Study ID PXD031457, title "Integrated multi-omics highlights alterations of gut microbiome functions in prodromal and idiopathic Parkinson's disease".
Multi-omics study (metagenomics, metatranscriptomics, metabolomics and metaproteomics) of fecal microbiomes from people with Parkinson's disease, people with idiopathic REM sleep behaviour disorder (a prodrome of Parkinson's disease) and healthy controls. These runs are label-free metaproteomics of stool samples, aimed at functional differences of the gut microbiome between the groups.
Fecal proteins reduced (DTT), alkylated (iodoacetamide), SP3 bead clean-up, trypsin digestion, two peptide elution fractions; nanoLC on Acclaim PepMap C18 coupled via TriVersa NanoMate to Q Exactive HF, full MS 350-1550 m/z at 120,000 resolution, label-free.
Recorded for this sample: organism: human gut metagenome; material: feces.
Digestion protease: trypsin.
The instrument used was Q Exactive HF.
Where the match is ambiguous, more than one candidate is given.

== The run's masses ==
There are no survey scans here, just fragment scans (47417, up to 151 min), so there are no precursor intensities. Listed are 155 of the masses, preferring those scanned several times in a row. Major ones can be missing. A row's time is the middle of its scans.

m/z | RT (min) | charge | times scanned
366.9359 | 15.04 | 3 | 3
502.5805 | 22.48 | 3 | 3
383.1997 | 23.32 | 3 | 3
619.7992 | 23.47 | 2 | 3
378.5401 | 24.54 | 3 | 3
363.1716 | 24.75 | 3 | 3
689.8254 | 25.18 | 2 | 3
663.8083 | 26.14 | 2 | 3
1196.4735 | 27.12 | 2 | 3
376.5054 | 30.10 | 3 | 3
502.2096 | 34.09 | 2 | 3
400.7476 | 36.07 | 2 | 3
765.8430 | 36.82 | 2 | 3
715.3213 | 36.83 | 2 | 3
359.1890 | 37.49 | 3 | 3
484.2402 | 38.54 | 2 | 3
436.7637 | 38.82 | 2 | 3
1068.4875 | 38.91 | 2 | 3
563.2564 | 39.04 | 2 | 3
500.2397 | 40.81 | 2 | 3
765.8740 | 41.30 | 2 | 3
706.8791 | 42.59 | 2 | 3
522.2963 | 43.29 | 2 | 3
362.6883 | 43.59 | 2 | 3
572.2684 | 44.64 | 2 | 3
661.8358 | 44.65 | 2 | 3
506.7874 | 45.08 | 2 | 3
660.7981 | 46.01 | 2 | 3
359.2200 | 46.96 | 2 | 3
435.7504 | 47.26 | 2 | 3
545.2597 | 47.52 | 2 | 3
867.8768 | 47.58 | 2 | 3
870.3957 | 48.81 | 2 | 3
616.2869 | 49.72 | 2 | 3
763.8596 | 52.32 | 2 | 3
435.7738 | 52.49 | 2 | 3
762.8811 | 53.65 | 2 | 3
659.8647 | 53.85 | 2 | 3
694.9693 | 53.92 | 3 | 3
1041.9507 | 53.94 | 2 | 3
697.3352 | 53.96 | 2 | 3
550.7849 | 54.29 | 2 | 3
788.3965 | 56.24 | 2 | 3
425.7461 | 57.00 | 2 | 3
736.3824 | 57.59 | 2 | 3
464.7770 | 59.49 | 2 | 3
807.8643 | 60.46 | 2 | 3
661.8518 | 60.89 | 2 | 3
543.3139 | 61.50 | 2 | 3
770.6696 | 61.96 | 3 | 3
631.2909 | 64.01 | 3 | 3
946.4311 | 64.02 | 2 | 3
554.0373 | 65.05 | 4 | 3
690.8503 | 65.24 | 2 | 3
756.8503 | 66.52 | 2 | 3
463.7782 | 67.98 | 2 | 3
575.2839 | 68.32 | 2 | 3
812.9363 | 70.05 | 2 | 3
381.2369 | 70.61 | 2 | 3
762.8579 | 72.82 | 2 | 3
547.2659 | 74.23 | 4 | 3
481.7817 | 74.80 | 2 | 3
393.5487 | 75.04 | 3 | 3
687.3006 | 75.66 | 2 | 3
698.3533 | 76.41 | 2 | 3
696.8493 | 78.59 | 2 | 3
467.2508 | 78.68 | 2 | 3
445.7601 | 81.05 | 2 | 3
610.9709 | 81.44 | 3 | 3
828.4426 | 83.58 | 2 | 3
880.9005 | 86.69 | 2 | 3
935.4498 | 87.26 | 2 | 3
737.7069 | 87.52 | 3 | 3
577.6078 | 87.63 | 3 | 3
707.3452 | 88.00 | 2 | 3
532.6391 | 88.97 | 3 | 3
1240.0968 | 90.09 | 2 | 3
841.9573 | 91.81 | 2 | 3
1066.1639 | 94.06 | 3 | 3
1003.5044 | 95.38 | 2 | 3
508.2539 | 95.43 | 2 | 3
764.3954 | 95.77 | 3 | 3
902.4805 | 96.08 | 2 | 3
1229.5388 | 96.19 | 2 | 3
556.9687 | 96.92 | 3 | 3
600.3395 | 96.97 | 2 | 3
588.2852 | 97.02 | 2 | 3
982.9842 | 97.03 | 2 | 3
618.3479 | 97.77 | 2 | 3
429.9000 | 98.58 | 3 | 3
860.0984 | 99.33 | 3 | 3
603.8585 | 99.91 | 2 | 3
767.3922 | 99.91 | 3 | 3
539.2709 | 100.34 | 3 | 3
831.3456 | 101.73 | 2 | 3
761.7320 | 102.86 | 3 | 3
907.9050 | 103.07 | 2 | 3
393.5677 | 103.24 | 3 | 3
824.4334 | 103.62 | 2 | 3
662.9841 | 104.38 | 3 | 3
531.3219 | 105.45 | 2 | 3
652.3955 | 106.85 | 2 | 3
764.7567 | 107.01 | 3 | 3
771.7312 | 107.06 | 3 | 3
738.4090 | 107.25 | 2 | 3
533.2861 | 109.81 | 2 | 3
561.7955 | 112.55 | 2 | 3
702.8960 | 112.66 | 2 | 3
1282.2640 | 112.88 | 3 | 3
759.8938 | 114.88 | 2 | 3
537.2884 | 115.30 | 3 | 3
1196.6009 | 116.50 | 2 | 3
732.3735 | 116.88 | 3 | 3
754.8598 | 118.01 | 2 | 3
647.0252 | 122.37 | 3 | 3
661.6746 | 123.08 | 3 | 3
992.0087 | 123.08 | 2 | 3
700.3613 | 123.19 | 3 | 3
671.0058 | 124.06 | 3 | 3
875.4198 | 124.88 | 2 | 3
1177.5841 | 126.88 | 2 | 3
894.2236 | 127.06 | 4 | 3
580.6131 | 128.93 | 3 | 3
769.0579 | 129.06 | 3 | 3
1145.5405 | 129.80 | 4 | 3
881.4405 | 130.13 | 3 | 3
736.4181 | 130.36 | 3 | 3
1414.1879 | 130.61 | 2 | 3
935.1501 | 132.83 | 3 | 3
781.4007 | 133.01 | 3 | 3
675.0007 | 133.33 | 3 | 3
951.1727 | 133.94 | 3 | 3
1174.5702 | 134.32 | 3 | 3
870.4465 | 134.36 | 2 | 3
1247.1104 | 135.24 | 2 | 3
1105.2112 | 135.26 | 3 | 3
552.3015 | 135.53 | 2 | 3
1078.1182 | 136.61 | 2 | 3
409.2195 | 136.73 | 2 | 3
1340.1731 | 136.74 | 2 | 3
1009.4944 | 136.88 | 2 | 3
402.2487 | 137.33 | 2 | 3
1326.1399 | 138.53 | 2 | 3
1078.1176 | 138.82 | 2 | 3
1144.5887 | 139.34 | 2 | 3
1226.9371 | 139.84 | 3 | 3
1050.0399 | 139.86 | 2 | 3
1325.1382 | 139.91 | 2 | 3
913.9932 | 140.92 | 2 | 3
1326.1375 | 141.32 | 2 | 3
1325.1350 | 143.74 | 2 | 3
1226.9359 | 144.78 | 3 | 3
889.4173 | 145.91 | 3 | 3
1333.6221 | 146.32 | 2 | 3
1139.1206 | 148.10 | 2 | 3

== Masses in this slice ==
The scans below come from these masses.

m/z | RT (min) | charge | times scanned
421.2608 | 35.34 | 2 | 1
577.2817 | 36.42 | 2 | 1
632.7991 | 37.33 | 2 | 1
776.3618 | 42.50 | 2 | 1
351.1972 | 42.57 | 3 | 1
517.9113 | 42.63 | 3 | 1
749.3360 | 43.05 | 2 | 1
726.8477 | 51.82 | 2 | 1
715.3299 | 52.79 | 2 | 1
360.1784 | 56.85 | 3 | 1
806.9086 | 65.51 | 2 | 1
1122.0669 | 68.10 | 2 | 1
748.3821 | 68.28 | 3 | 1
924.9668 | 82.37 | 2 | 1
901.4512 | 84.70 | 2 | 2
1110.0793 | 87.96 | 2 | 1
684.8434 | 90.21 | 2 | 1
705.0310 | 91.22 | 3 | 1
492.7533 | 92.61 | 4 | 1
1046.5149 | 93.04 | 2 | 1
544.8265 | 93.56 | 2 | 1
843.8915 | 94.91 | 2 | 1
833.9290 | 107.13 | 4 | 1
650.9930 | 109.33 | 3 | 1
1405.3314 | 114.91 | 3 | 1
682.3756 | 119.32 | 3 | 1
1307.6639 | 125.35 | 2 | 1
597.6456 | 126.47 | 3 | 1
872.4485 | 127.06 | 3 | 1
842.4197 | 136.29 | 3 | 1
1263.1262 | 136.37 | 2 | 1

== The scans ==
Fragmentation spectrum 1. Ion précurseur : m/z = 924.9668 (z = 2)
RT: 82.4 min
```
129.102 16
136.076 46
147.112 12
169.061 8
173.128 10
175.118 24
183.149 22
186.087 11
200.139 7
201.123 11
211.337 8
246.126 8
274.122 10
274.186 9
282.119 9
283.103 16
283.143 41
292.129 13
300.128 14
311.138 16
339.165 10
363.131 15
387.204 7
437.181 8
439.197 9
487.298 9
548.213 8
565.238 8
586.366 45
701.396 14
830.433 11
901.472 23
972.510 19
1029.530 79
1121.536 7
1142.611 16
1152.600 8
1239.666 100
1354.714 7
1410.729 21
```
Fragment ions:
136.076: immonium Y
175.118: y1
186.087: internal QG
274.186: y2
283.143: a2
292.129: internal YQ
300.128: internal QGN
311.138: b2
439.197: b3
487.298: y4
586.366: y5
701.396: y6
830.433: y7
901.472: y8
972.510: y9
1029.530: y10
1142.611: y11
1239.666: y12
1410.729: y14
What it could be: {"FYQGNPIGAAEDVNVVR": "99%"}

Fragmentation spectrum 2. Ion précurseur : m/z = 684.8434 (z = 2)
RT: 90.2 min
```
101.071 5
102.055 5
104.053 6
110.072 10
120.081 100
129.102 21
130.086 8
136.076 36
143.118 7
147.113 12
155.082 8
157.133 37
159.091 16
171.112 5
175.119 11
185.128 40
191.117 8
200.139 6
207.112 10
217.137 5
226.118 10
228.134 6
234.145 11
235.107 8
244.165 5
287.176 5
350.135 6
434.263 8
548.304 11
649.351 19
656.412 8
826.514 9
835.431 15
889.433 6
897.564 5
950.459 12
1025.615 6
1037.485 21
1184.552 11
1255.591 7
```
Fragment ions:
120.081: immonium F
129.102: y1-H2O
130.086: y1-NH3
147.113: y1
157.133: a2
159.091: immonium W
185.128: b2
207.112: internal FS-CO
234.145: y2
235.107: internal FS
350.135: internal FSD
434.263: y4
548.304: y5
649.351: y6
835.431: y7
950.459: y8
1037.485: y9
1184.552: y10
1255.591: y11
What it could be: {"IAFSDWTNSLSK": "99%"}

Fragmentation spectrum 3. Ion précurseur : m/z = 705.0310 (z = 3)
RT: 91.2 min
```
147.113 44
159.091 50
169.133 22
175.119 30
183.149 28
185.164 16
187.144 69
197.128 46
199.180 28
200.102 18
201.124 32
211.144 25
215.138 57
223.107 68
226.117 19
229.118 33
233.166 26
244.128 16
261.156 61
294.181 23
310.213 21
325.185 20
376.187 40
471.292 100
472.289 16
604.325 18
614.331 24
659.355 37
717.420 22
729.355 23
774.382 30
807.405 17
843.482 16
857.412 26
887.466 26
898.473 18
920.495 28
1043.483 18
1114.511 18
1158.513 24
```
Fragment ions:
147.113: y1
183.149: internal PI-CO
187.144: a2
197.128: b2-H2O
200.102: internal QA
201.124: internal LD-CO
211.144: internal PI
215.138: b2
229.118: internal LD
244.128: y2-NH3
261.156: y2
310.213: b3-H2O
325.185: internal PIN
471.292: y4
659.355: y6
774.382: y7
887.466: y8
898.473: b8
What it could be: {"ITLTHAFNQAELDGMPINK": "90%"}

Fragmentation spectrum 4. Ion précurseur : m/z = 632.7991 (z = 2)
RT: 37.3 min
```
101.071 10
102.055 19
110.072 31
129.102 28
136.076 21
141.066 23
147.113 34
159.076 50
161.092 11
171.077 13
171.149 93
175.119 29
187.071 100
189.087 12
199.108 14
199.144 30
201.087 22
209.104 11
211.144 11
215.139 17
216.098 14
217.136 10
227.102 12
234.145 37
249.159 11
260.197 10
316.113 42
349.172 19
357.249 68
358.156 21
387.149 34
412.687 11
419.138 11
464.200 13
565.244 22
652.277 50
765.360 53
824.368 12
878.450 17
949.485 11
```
Fragment ions:
102.055: immonium E
129.102: y1-H2O
147.113: y1
159.076: a2
161.092: internal ST-CO
171.077: internal ST-H2O
187.071: b2
189.087: internal ST
201.087: internal EA
234.145: y2
316.113: b3
349.172: y3
387.149: b4
419.138: internal STDD
464.200: y4
565.244: y5
652.277: y6
765.360: y7
878.450: y8
949.485: y9
What it could be: {"GEEAIISTDDSK": "99%"}

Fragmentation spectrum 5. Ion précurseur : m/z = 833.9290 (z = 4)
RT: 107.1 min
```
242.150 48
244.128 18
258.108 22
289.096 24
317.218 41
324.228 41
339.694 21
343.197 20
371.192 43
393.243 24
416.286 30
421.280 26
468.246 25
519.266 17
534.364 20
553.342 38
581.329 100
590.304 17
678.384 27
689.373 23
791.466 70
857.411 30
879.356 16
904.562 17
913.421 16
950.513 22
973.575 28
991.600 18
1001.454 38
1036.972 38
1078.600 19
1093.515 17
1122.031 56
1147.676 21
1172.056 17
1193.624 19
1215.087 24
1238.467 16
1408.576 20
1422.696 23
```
Fragment ions:
242.150: b3
244.128: internal DK
258.108: internal GAE
289.096: internal C(cam)Q
317.218: y3
324.228: internal LPI
343.197: a4
371.192: b4
416.286: y4
421.280: internal PLPI
468.246: b5
519.266: internal PNAHV
534.364: internal PLPIL
553.342: y5
581.329: b6
590.304: internal PNAHVA
678.384: b7
791.466: b8
857.411: y15²⁺
904.562: b9
950.513: y9
973.575: b10-H2O
1001.454: y17²⁺
1036.972: y18²⁺
1078.600: y10
1093.515: y19²⁺
1122.031: y20²⁺
1147.676: b12
1193.624: y11
1215.087: y22²⁺
1422.696: y13
What it could be: {"IGAEPLPILSVGLAC(cam)QYQNDDKDPNAHVAVK": "99%"}

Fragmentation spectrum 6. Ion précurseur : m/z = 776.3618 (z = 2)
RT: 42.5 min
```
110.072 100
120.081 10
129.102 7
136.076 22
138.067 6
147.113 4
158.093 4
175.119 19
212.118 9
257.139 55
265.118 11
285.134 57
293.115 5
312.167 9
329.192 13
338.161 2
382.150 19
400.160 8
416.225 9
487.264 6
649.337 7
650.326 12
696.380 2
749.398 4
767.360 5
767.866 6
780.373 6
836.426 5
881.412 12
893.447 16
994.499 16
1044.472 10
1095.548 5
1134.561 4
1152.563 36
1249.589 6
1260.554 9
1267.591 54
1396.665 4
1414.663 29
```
Fragment ions:
110.072: immonium H
120.081: immonium F
136.076: immonium Y
158.093: y1-NH3
175.119: y1
257.139: a2
285.134: b2
312.167: y3-NH3
329.192: y3
382.150: b3-H2O
400.160: b3
416.225: y4
487.264: y5
650.326: y6
749.398: y7
767.360: precursor-H2O²⁺
767.866: precursor-H2O²⁺ 13C
836.426: y8
893.447: y9
994.499: y10
1095.548: y11
1134.561: y12-H2O
1152.563: y12
1249.589: y13-H2O
1267.591: y13
1414.663: y14
What it could be: {"HFDGTTGSVYASPGR": "99%"}

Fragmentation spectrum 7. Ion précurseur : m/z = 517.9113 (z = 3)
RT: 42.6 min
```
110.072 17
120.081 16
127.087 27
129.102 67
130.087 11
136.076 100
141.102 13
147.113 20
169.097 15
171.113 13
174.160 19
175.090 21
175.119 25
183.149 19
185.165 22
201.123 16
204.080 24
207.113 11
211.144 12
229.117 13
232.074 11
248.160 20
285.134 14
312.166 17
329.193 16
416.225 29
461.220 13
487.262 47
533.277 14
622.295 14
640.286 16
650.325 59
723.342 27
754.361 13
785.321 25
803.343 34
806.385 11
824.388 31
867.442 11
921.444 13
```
The same neutral mass as scan 6, in a different charge state and at about the same time. Shared peaks include scan 6's b2, y1, y3, y4, y5 and y6.
Fragment ions:
110.072: immonium H
120.081: immonium F
136.076: immonium Y
175.119: y1
285.134: b2
312.166: y3-NH3
329.193: y3
416.225: y4
487.262: y5
650.325: y6
785.321: b8-H2O
What it could be: {"HFDGTTGSVYASPGR": "99%"}
Probably mixed in: IPTTFENGR (2+), giving b2 211.144, y5 622.295, y6 723.342, y7 824.388, y8 921.444

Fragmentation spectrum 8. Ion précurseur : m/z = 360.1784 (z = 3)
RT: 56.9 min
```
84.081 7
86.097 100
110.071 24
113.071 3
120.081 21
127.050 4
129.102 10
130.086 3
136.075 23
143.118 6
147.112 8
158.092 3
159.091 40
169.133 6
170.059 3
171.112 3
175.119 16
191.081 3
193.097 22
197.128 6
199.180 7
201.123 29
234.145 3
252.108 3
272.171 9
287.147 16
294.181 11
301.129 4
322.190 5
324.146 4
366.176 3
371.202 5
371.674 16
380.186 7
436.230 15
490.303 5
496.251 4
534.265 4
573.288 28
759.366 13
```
Fragment ions:
110.071: immonium H
120.081: immonium F
129.102: a2
136.075: immonium Y
158.092: y1-NH3
159.091: immonium W
175.119: y1
252.108: internal HN
287.147: y4²⁺
322.190: y2
324.146: internal WH
371.674: y5-NH3²⁺
380.186: y5²⁺
436.230: y3
573.288: y4
759.366: y5
What it could be: {"VGYWHNFR": "99%"}

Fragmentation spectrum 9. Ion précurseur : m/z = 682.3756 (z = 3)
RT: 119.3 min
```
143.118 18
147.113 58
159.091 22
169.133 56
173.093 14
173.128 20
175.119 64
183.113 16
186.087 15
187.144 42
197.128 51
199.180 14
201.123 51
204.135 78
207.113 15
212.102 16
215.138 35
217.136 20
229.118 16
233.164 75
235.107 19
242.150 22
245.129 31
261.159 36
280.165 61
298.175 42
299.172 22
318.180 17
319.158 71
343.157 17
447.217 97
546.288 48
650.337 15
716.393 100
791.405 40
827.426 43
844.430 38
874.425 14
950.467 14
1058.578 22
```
Fragment ions:
147.113: y1
169.133: internal PV-CO
173.093: internal TA
173.128: internal VT-CO
183.113: internal VT-H2O
186.087: internal QG
187.144: internal TL-CO
197.128: internal PV
201.123: internal VT
204.135: y2
215.138: internal TL
233.164: a2
242.150: internal LQ
261.159: b2
280.165: internal PVT-H2O
298.175: internal PVT
299.172: internal LQG
318.180: b3
319.158: y3
343.157: internal VGAN(deam)
447.217: y5
546.288: y6
716.393: y8
791.405: b8
827.426: y9-NH3
1058.578: y11
What it could be: {"IFGMTAGLPVTLQGLVGAN(deam)GK": "99%"}

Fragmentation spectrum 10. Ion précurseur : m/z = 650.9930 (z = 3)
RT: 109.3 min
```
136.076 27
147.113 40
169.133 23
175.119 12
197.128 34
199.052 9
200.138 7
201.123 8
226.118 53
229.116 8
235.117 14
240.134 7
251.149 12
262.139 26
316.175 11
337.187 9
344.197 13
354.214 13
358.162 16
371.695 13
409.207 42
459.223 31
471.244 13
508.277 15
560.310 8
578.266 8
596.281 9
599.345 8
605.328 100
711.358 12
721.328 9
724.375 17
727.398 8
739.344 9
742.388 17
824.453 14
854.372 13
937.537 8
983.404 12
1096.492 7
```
Fragment ions:
147.113: y1
169.133: internal PV-CO
197.128: internal PV
201.123: internal LD-CO
226.118: internal PQ
229.116: internal LD
235.117: internal HP
251.149: internal LH
262.139: y2
344.197: internal PVF
354.214: internal PQK
358.162: internal LDE
371.695: y6²⁺
409.207: y3
459.223: internal PVFD
471.244: internal LDEL
508.277: y4
560.310: y14³⁺
596.281: b10-H2O²⁺
605.328: y5
721.328: b6-H2O
724.375: y6-H2O
727.398: y12²⁺
739.344: b6
742.388: y6
854.372: b7
983.404: b8
1096.492: b9
What it could be: {"C(pyrocam)EPQKLDELLHPVFDK": "70%"}

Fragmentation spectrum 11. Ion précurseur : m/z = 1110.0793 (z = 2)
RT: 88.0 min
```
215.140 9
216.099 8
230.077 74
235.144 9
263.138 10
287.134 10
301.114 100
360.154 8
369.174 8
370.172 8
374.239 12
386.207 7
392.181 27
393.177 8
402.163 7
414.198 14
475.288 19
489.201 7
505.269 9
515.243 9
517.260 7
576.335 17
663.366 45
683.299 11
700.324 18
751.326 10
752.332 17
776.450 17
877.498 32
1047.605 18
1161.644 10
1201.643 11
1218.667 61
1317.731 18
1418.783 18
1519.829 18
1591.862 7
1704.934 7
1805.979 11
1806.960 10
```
Fragment ions:
215.140: internal IT
216.099: internal TN
230.077: b2
287.134: internal TNA
301.114: b3
374.239: y3
414.198: b4
475.288: y4
515.243: b5
576.335: y5
663.366: y6
683.299: b7-NH3
700.324: b7
776.450: y7
877.498: y8
1047.605: y10
1161.644: y11
1201.643: y12-NH3
1218.667: y12
1317.731: y13
1418.783: y14
1519.829: y15
What it could be: {"DNAITNATTVGNGITLSTTNLK": "99%"}

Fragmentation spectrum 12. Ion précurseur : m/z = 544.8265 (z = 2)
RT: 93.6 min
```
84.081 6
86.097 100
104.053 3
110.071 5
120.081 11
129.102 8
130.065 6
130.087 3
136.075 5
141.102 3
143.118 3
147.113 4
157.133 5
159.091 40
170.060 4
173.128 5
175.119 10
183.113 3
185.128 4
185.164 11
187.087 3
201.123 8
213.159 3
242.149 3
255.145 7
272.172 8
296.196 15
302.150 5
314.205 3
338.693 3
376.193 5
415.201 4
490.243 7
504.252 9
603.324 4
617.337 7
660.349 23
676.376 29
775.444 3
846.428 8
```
Fragment ions:
86.097: immonium L/I
120.081: immonium F
173.128: a2
175.119: y1
183.113: b2-H2O
185.164: internal LV-CO
201.123: b2
213.159: internal LV
296.196: b3-H2O
302.150: internal PGF
314.205: b3
338.693: y6²⁺
676.376: y6
775.444: y7
What it could be: {"ISLVPGFISR": "55%"}

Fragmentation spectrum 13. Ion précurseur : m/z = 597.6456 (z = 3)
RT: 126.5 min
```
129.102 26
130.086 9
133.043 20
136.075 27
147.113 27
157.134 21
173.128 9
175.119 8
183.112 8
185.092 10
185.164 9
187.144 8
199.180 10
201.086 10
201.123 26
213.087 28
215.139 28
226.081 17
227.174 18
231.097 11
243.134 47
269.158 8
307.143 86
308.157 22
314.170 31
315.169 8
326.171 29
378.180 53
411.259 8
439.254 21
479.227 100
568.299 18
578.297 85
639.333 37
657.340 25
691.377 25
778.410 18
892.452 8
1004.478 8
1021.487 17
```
Fragment ions:
129.102: y1-H2O
130.086: y1-NH3
133.043: immonium C(cam)
147.113: y1
173.128: internal SL-CO
183.112: internal SL-H2O
187.144: internal TL-CO
199.180: internal LL-CO
201.086: internal EA
201.123: internal SL
213.087: b2-H2O
215.139: internal TL
227.174: internal LL
231.097: b2
243.134: internal LE
307.143: y2
314.170: internal LEA
326.171: b3-H2O
378.180: y3
439.254: b4-H2O
479.227: y4
568.299: b5-H2O
578.297: y5
639.333: b6-H2O
657.340: b6
691.377: y6
778.410: y7
892.452: y8
1004.478: y9-NH3
1021.487: y9
What it could be: {"ETLLEAIENSLVTAC(cam)K": "99%"}

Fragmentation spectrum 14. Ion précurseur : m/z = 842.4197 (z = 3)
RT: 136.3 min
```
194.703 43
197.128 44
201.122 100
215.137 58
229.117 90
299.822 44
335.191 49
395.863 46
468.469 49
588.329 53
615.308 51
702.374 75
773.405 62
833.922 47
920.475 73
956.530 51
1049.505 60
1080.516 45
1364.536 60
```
Fragment ions:
197.128: internal PV
201.122: a2
229.117: b2
335.191: y3
588.329: y6
702.374: y7
773.405: y8
920.475: y9
1049.505: y10
What it could be: {"DLQSYIDDALDLIEFANGPVTSK selected as M+1": "90%"}

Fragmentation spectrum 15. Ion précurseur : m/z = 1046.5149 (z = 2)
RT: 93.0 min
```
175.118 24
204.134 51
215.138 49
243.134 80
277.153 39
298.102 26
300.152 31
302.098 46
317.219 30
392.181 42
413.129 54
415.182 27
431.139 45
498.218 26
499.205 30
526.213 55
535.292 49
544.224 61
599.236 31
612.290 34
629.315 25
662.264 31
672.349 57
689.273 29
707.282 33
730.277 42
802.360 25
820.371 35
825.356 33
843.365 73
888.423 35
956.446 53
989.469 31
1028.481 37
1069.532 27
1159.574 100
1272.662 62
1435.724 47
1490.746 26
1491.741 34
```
Fragment ions:
204.134: y2
215.138: a2
243.134: b2
277.153: internal LY
300.152: b3
302.098: internal GED
317.219: y3
392.181: internal DLY
415.182: internal GEDL
431.139: internal EGED
526.213: b5-H2O
535.292: y5
544.224: b5
672.349: y6
802.360: b7-H2O
820.371: b7
888.423: y8
989.469: y9
1028.481: y10-H2O
1159.574: y11
1272.662: y12
1435.724: y13
What it could be: {"IEGEDLYLIGTSEHSMIGK": "99%"}

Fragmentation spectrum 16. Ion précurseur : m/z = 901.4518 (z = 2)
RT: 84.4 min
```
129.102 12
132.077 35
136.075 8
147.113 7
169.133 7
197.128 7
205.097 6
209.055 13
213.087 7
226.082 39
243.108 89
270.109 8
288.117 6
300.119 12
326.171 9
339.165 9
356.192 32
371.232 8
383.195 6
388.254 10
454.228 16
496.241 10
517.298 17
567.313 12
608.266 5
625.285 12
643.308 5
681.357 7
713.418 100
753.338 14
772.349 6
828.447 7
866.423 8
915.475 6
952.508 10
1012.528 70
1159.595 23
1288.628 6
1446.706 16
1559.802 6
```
Fragment ions: nothing assigned
What it could be: unassigned

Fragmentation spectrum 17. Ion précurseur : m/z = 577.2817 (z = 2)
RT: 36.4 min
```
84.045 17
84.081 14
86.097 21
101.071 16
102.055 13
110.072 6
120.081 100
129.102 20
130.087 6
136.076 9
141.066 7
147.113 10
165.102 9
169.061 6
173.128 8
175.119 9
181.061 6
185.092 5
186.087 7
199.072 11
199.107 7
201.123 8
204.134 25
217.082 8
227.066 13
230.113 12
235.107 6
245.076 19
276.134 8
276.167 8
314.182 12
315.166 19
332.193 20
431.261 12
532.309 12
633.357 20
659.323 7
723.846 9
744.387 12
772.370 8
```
Fragment ions:
84.045: immonium E-H2O
84.081: immonium K-NH3
101.071: immonium Q
102.055: a1
120.081: immonium F
129.102: y1-H2O
130.087: y1-NH3
147.113: y1
173.128: internal TV-CO
186.087: internal QG
201.123: internal TV
204.134: y2
217.082: a2
227.066: b2-H2O
230.113: internal QT
245.076: b2
276.134: internal FQ
314.182: y3-H2O
315.166: y3-NH3
332.193: y3
431.261: y4
532.309: y5
633.357: y6
744.387: y7-NH3
What it could be: {"EDFQTTVQGK selected as M+1": "99%"}

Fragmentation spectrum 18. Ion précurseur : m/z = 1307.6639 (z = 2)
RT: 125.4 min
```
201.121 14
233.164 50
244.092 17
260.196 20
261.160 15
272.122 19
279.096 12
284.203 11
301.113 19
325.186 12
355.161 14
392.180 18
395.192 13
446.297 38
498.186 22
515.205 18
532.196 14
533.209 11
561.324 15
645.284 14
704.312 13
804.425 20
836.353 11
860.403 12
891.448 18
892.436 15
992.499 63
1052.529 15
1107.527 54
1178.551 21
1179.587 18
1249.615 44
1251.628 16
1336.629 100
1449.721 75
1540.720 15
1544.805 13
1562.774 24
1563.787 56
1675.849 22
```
Fragment ions:
201.121: internal LS
233.164: a2
244.092: internal QD
260.196: y2
261.160: b2
272.122: internal DGV
279.096: internal DY
301.113: internal QDG
392.180: internal DYL
446.297: y4
561.324: y5
804.425: y7
891.448: y8
992.499: y9
1107.527: y10
1178.551: y11
1249.615: y12
1336.629: y13
1449.721: y14
1544.805: y15-H2O
What it could be: {"FIQDGVDYLLLSAADTSGWDSVLK selected as M+1": "99%"}

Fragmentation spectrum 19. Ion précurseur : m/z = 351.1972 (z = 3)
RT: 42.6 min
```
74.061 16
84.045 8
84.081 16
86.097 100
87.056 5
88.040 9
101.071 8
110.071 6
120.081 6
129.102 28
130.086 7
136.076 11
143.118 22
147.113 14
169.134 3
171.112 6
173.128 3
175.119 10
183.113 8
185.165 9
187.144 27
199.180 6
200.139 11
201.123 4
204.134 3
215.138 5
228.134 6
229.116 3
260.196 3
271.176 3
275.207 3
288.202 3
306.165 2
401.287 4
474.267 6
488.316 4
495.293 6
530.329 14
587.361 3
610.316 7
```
Fragment ions:
74.061: y1²⁺
84.081: immonium K-NH3
86.097: immonium L/I
87.056: immonium N
88.040: immonium D
129.102: y1-H2O
130.086: y1-NH3
136.076: immonium Y
147.113: y1
187.144: a2
200.139: internal LN-CO
201.123: internal LD-CO
215.138: b2
228.134: internal LN
229.116: internal LD
275.207: y2
495.293: y4
610.316: y5
What it could be: {"TLNLDGYKK": "99%"}

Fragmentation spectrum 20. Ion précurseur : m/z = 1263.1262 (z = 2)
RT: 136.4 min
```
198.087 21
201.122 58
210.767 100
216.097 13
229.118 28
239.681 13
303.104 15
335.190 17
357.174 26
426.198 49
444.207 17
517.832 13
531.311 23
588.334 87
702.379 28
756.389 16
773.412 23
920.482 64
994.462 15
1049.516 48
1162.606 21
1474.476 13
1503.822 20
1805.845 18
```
Fragment ions:
198.087: internal QS-H2O
201.122: a2
216.097: internal QS
229.118: b2
335.190: y3
357.174: b3
426.198: b4-H2O
444.207: b4
531.311: y5
588.334: y6
702.379: y7
756.389: y8-NH3
773.412: y8
920.482: y9
1049.516: y10
1162.606: y11
1503.822: y14
1805.845: b16-NH3
What it could be: {"DLQSYIDDALDLIEFANGPVTSK selected as M+1": "99%"}

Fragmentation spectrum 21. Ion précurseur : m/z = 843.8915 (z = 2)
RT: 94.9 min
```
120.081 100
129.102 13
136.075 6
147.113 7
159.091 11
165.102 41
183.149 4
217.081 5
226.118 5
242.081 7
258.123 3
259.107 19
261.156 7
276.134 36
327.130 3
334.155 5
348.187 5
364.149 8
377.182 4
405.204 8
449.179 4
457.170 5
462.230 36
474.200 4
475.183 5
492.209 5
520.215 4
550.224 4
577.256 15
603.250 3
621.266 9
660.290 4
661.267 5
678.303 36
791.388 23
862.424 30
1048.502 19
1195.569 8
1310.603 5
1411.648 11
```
Fragment ions:
120.081: immonium F
129.102: y1-H2O
147.113: y1
159.091: immonium W
217.081: internal TD
258.123: b2-H2O
259.107: b2-NH3
261.156: y2
276.134: b2
334.155: internal FW
348.187: y3
364.149: internal TDF
377.182: b3
405.204: y4
449.179: internal DFW
462.230: y5
474.200: b4-H2O
475.183: b4-NH3
492.209: b4
520.215: internal DFWA
550.224: internal TDFW
577.256: y6
621.266: b5-H2O
660.290: y7-H2O
678.303: y7
791.388: y8
862.424: y9
1048.502: y10
1195.569: y11
1310.603: y12
1411.648: y13
What it could be: {"FQTDFWAITDGGSNK": "99%"}

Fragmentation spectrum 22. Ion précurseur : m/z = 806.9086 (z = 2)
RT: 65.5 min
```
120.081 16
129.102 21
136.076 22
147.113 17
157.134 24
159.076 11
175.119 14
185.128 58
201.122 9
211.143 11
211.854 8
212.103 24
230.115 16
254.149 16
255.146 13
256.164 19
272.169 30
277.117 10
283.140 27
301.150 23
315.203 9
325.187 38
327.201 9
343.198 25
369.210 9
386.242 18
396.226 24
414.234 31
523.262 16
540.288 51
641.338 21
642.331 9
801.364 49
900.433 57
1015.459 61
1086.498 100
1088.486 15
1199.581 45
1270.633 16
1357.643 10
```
Fragment ions:
157.134: a2
159.076: internal AS
175.119: y1
185.128: b2
212.103: internal NP
230.115: internal AAS
255.146: y2-NH3
256.164: b3
272.169: y2
301.150: internal AASA
315.203: a4
325.187: b4-H2O
343.198: b4
386.242: a5
396.226: b5-H2O
414.234: b5
523.262: y5-NH3
540.288: y5
641.338: y6
801.364: y7
900.433: y8
1015.459: y9
1086.498: y10
1199.581: y11
1270.633: y12
1357.643: y13
What it could be: {"LAASAIADVC(cam)TPGNPR": "99%"}

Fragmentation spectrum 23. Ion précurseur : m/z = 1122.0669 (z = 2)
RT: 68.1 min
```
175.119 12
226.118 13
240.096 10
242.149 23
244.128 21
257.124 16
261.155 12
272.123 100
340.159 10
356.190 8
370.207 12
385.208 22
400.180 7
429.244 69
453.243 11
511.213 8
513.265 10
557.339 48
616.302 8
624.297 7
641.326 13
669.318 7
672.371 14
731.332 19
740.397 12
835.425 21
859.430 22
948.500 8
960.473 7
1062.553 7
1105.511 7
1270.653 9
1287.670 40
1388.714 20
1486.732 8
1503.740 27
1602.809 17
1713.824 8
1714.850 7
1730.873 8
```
Fragment ions:
226.118: internal PQ
242.149: internal IQ
244.128: a3
257.124: internal QQ
261.155: y2
272.123: b3
340.159: internal PQN
356.190: internal QQV
370.207: internal IQQ
385.208: b4
429.244: y4
453.243: internal PQNL
513.265: b5
557.339: y5
624.297: b6-NH3
641.326: b6
672.371: y6
731.332: internal PQNLYD
740.397: b7
835.425: y7
1062.553: y9
1270.653: y11-NH3
1287.670: y11
1388.714: y12
1503.740: y13
1602.809: y14
1713.824: y15-NH3
1730.873: y15
What it could be: {"DGVIQQVDTPQNLYDKPANK": "99%"}

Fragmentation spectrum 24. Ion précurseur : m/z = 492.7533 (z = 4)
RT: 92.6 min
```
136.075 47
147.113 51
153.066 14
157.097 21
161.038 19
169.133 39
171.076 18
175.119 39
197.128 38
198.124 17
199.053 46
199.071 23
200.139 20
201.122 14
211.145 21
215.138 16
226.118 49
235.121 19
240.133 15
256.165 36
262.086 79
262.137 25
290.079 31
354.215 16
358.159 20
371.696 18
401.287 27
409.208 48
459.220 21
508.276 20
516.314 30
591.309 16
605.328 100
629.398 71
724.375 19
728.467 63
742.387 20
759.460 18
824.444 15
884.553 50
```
Fragment ions:
147.113: y1
262.086: a2
262.137: y2
290.079: b2
354.215: internal PQK
358.159: internal LDE
371.696: y6²⁺
409.208: y3
459.220: internal PVFD
508.276: y4
605.328: y5
724.375: y6-H2O
742.387: y6
What it could be: {"C(cam)EPQKLDELLHPVFDK": "90%"}

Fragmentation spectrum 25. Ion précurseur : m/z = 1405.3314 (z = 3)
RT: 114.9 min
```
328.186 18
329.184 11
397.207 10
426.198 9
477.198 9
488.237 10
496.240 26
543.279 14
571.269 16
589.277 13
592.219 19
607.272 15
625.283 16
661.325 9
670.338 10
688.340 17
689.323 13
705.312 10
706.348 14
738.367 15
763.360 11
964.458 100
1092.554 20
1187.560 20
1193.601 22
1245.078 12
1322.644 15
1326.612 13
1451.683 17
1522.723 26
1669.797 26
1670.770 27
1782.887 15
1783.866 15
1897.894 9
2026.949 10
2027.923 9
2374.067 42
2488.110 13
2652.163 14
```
Fragment ions:
328.186: b3
397.207: b4-H2O
477.198: internal PSYE
488.237: internal EETK
496.240: y4
543.279: b5
607.272: y5-H2O
625.283: y5
688.340: b6-H2O
689.323: b6-NH3
705.312: internal PSYEDL
706.348: b6
738.367: y6
763.360: b7
964.458: y8
1092.554: y9
1187.560: y20²⁺
1193.601: y10
1322.644: y11
1451.683: y12
1522.723: y13
1669.797: y14
1782.887: y15
1897.894: y16
2026.949: y17
2374.067: y20
2488.110: y21
What it could be: {"VDLSQYGITGTTEVVYNPSYEDLFAEETKPELEGYEK": "99%"}

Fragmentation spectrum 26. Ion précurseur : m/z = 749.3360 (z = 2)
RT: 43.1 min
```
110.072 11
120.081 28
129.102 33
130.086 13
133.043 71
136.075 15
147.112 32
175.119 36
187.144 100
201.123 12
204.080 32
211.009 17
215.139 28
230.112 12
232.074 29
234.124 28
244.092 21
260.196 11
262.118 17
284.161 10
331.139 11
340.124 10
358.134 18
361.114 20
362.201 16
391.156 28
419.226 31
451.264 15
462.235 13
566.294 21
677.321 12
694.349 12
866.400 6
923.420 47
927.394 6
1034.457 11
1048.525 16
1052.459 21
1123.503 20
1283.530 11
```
Fragment ions:
120.081: immonium F
129.102: y1-H2O
130.086: y1-NH3
133.043: immonium C(cam)
147.112: y1
187.144: a2
204.080: internal C(cam)A-CO
215.139: b2
232.074: internal C(cam)A
244.092: internal DQ
262.118: internal FGG
358.134: internal GGDQ
361.114: internal C(cam)AE
362.201: y4
419.226: y5
566.294: y6
677.321: y7-NH3
694.349: y7
866.400: y9
923.420: y10
1034.457: y11-H2O
1052.459: y11
1123.503: y12
1283.530: y13
What it could be: {"TLC(cam)AEGGDQFGGGTK": "99%"}

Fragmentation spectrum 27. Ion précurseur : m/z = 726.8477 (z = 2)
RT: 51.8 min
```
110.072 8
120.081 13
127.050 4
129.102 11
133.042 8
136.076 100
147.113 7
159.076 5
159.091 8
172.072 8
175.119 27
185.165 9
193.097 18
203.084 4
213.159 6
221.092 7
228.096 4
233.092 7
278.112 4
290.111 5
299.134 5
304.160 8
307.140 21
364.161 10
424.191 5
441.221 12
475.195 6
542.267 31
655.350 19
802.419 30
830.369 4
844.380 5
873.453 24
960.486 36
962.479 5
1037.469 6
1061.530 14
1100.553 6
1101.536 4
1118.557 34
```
Fragment ions:
110.072: immonium H
120.081: immonium F
136.076: immonium Y
159.076: internal GT
172.072: b3
175.119: y1
193.097: internal GY-CO
221.092: internal GY
278.112: internal GGY
304.160: y2
424.191: y3-NH3
441.221: y3
475.195: b6-H2O
542.267: y4
655.350: y5
802.419: y6
873.453: y7
960.486: y8
1061.530: y9
1100.553: y10-H2O
1101.536: y10-NH3
1118.557: y10
What it could be: {"GGGYGTSAFITHER": "99%"}

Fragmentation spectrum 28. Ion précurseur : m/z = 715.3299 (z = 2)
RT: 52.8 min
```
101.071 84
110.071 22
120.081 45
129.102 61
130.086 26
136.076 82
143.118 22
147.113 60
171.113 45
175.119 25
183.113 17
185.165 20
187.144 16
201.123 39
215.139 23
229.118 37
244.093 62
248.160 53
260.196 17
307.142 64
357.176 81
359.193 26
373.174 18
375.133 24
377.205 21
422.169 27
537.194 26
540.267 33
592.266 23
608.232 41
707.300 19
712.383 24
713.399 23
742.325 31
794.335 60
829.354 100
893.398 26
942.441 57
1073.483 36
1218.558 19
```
Fragment ions:
101.071: immonium Q
129.102: y1-H2O
130.086: y1-NH3
136.076: immonium Y
147.113: y1
201.123: a2
229.118: b2
244.093: internal DQ
248.160: y2
357.176: b3
359.193: y3-H2O
375.133: internal DQM
377.205: y3
540.267: y4
592.266: y10-H2O²⁺
742.325: y6
829.354: y7
942.441: y8
1073.483: y9
What it could be: {"IDQMLSSDYETK": "99%"}

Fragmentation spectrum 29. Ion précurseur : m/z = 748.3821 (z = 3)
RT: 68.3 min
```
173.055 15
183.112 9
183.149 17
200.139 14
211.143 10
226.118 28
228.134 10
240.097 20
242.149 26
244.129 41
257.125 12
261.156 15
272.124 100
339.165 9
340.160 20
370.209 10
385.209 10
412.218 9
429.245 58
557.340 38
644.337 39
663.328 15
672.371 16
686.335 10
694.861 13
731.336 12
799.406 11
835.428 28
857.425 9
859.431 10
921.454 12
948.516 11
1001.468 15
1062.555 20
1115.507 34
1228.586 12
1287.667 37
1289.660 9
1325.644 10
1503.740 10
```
The same neutral mass as scan 23, at another charge and at about the same time. The peaks in common include that scan's y2, y4, y5, y6, y7, y9, y11 and y13.
Fragment ions:
173.055: b2
200.139: internal QV-CO
226.118: internal PQ
228.134: internal QV
242.149: internal IQ
244.129: a3
257.125: internal QQ
261.156: y2
272.124: b3
340.160: internal PQN
370.209: internal IQQ
385.209: b4
412.218: y4-NH3
429.245: y4
557.340: y5
644.337: y11²⁺
672.371: y6
694.861: y12²⁺
731.336: internal PQNLYD
835.428: y7
857.425: y15-NH3²⁺
921.454: y16-NH3²⁺
948.516: y8
1062.555: y9
1287.667: y11
1503.740: y13
What it could be: {"DGVIQQVDTPQNLYDKPANK": "99%"}

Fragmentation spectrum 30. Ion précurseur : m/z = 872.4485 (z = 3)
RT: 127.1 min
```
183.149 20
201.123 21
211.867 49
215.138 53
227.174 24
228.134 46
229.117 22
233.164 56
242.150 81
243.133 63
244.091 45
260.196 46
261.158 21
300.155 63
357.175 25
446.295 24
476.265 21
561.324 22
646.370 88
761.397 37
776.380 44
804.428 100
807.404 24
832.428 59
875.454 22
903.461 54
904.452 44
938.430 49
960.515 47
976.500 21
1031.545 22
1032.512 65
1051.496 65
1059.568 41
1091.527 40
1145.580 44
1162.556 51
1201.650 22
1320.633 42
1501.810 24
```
Fragment ions:
215.138: y4-NH3²⁺
233.164: a2
260.196: y2
261.158: b2
357.175: internal IQD
446.295: y4
561.324: y5
804.428: y7
938.430: b8
1051.496: b9
What it could be: {"FIQDGVDYLLLSAADTSGWDSVLK selected as M+2": "90%"}

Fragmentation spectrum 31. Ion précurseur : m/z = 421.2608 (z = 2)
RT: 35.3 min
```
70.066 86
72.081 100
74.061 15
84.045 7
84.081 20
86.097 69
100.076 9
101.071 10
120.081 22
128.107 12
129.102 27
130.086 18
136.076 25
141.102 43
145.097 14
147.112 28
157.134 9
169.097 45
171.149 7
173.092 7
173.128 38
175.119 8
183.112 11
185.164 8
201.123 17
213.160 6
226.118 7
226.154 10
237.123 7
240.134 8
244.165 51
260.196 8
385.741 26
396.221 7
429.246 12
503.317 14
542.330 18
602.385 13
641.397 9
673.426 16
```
Fragment ions:
70.066: immonium P
72.081: immonium V
74.061: immonium T
84.081: immonium K-NH3
86.097: immonium L/I
129.102: y1-H2O
130.086: y1-NH3
141.102: a2
145.097: internal AT-CO
147.112: y1
169.097: b2
173.092: internal AT
240.134: b3
260.196: y2
385.741: y8²⁺
503.317: y5
602.385: y6
673.426: y7
What it could be: {"APAVATAIK": "99%"}

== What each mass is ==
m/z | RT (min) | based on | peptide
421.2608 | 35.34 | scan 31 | APAVATAIK
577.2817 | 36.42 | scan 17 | EDFQTTVQGK selected as M+1
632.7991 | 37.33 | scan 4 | GEEAIISTDDSK
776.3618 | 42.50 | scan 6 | HFDGTTGSVYASPGR
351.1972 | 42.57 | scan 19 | TLNLDGYKK
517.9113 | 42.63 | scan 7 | HFDGTTGSVYASPGR
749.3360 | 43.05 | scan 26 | TLC(cam)AEGGDQFGGGTK
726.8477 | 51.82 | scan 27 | GGGYGTSAFITHER
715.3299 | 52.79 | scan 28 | IDQMLSSDYETK
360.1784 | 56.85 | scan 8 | VGYWHNFR
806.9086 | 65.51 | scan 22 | LAASAIADVC(cam)TPGNPR
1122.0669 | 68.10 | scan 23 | DGVIQQVDTPQNLYDKPANK
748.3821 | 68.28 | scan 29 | DGVIQQVDTPQNLYDKPANK
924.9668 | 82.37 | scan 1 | FYQGNPIGAAEDVNVVR
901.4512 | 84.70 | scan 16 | no label
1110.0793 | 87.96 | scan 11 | DNAITNATTVGNGITLSTTNLK
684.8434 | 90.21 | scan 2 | IAFSDWTNSLSK
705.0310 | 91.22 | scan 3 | ITLTHAFNQAELDGMPINK
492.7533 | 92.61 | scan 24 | C(cam)EPQKLDELLHPVFDK
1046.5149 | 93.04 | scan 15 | IEGEDLYLIGTSEHSMIGK
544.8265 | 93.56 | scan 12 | ISLVPGFISR (uncertain)
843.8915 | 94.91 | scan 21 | FQTDFWAITDGGSNK
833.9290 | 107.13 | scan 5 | IGAEPLPILSVGLAC(cam)QYQNDDKDPNAHVAVK
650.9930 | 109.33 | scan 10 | C(pyrocam)EPQKLDELLHPVFDK (uncertain)
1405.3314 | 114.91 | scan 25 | VDLSQYGITGTTEVVYNPSYEDLFAEETKPELEGYEK
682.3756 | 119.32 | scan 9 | IFGMTAGLPVTLQGLVGAN(deam)GK
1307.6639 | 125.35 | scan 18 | FIQDGVDYLLLSAADTSGWDSVLK selected as M+1
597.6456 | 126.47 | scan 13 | ETLLEAIENSLVTAC(cam)K
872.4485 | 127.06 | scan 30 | FIQDGVDYLLLSAADTSGWDSVLK selected as M+2
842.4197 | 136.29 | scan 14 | DLQSYIDDALDLIEFANGPVTSK selected as M+1
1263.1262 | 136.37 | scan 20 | DLQSYIDDALDLIEFANGPVTSK selected as M+1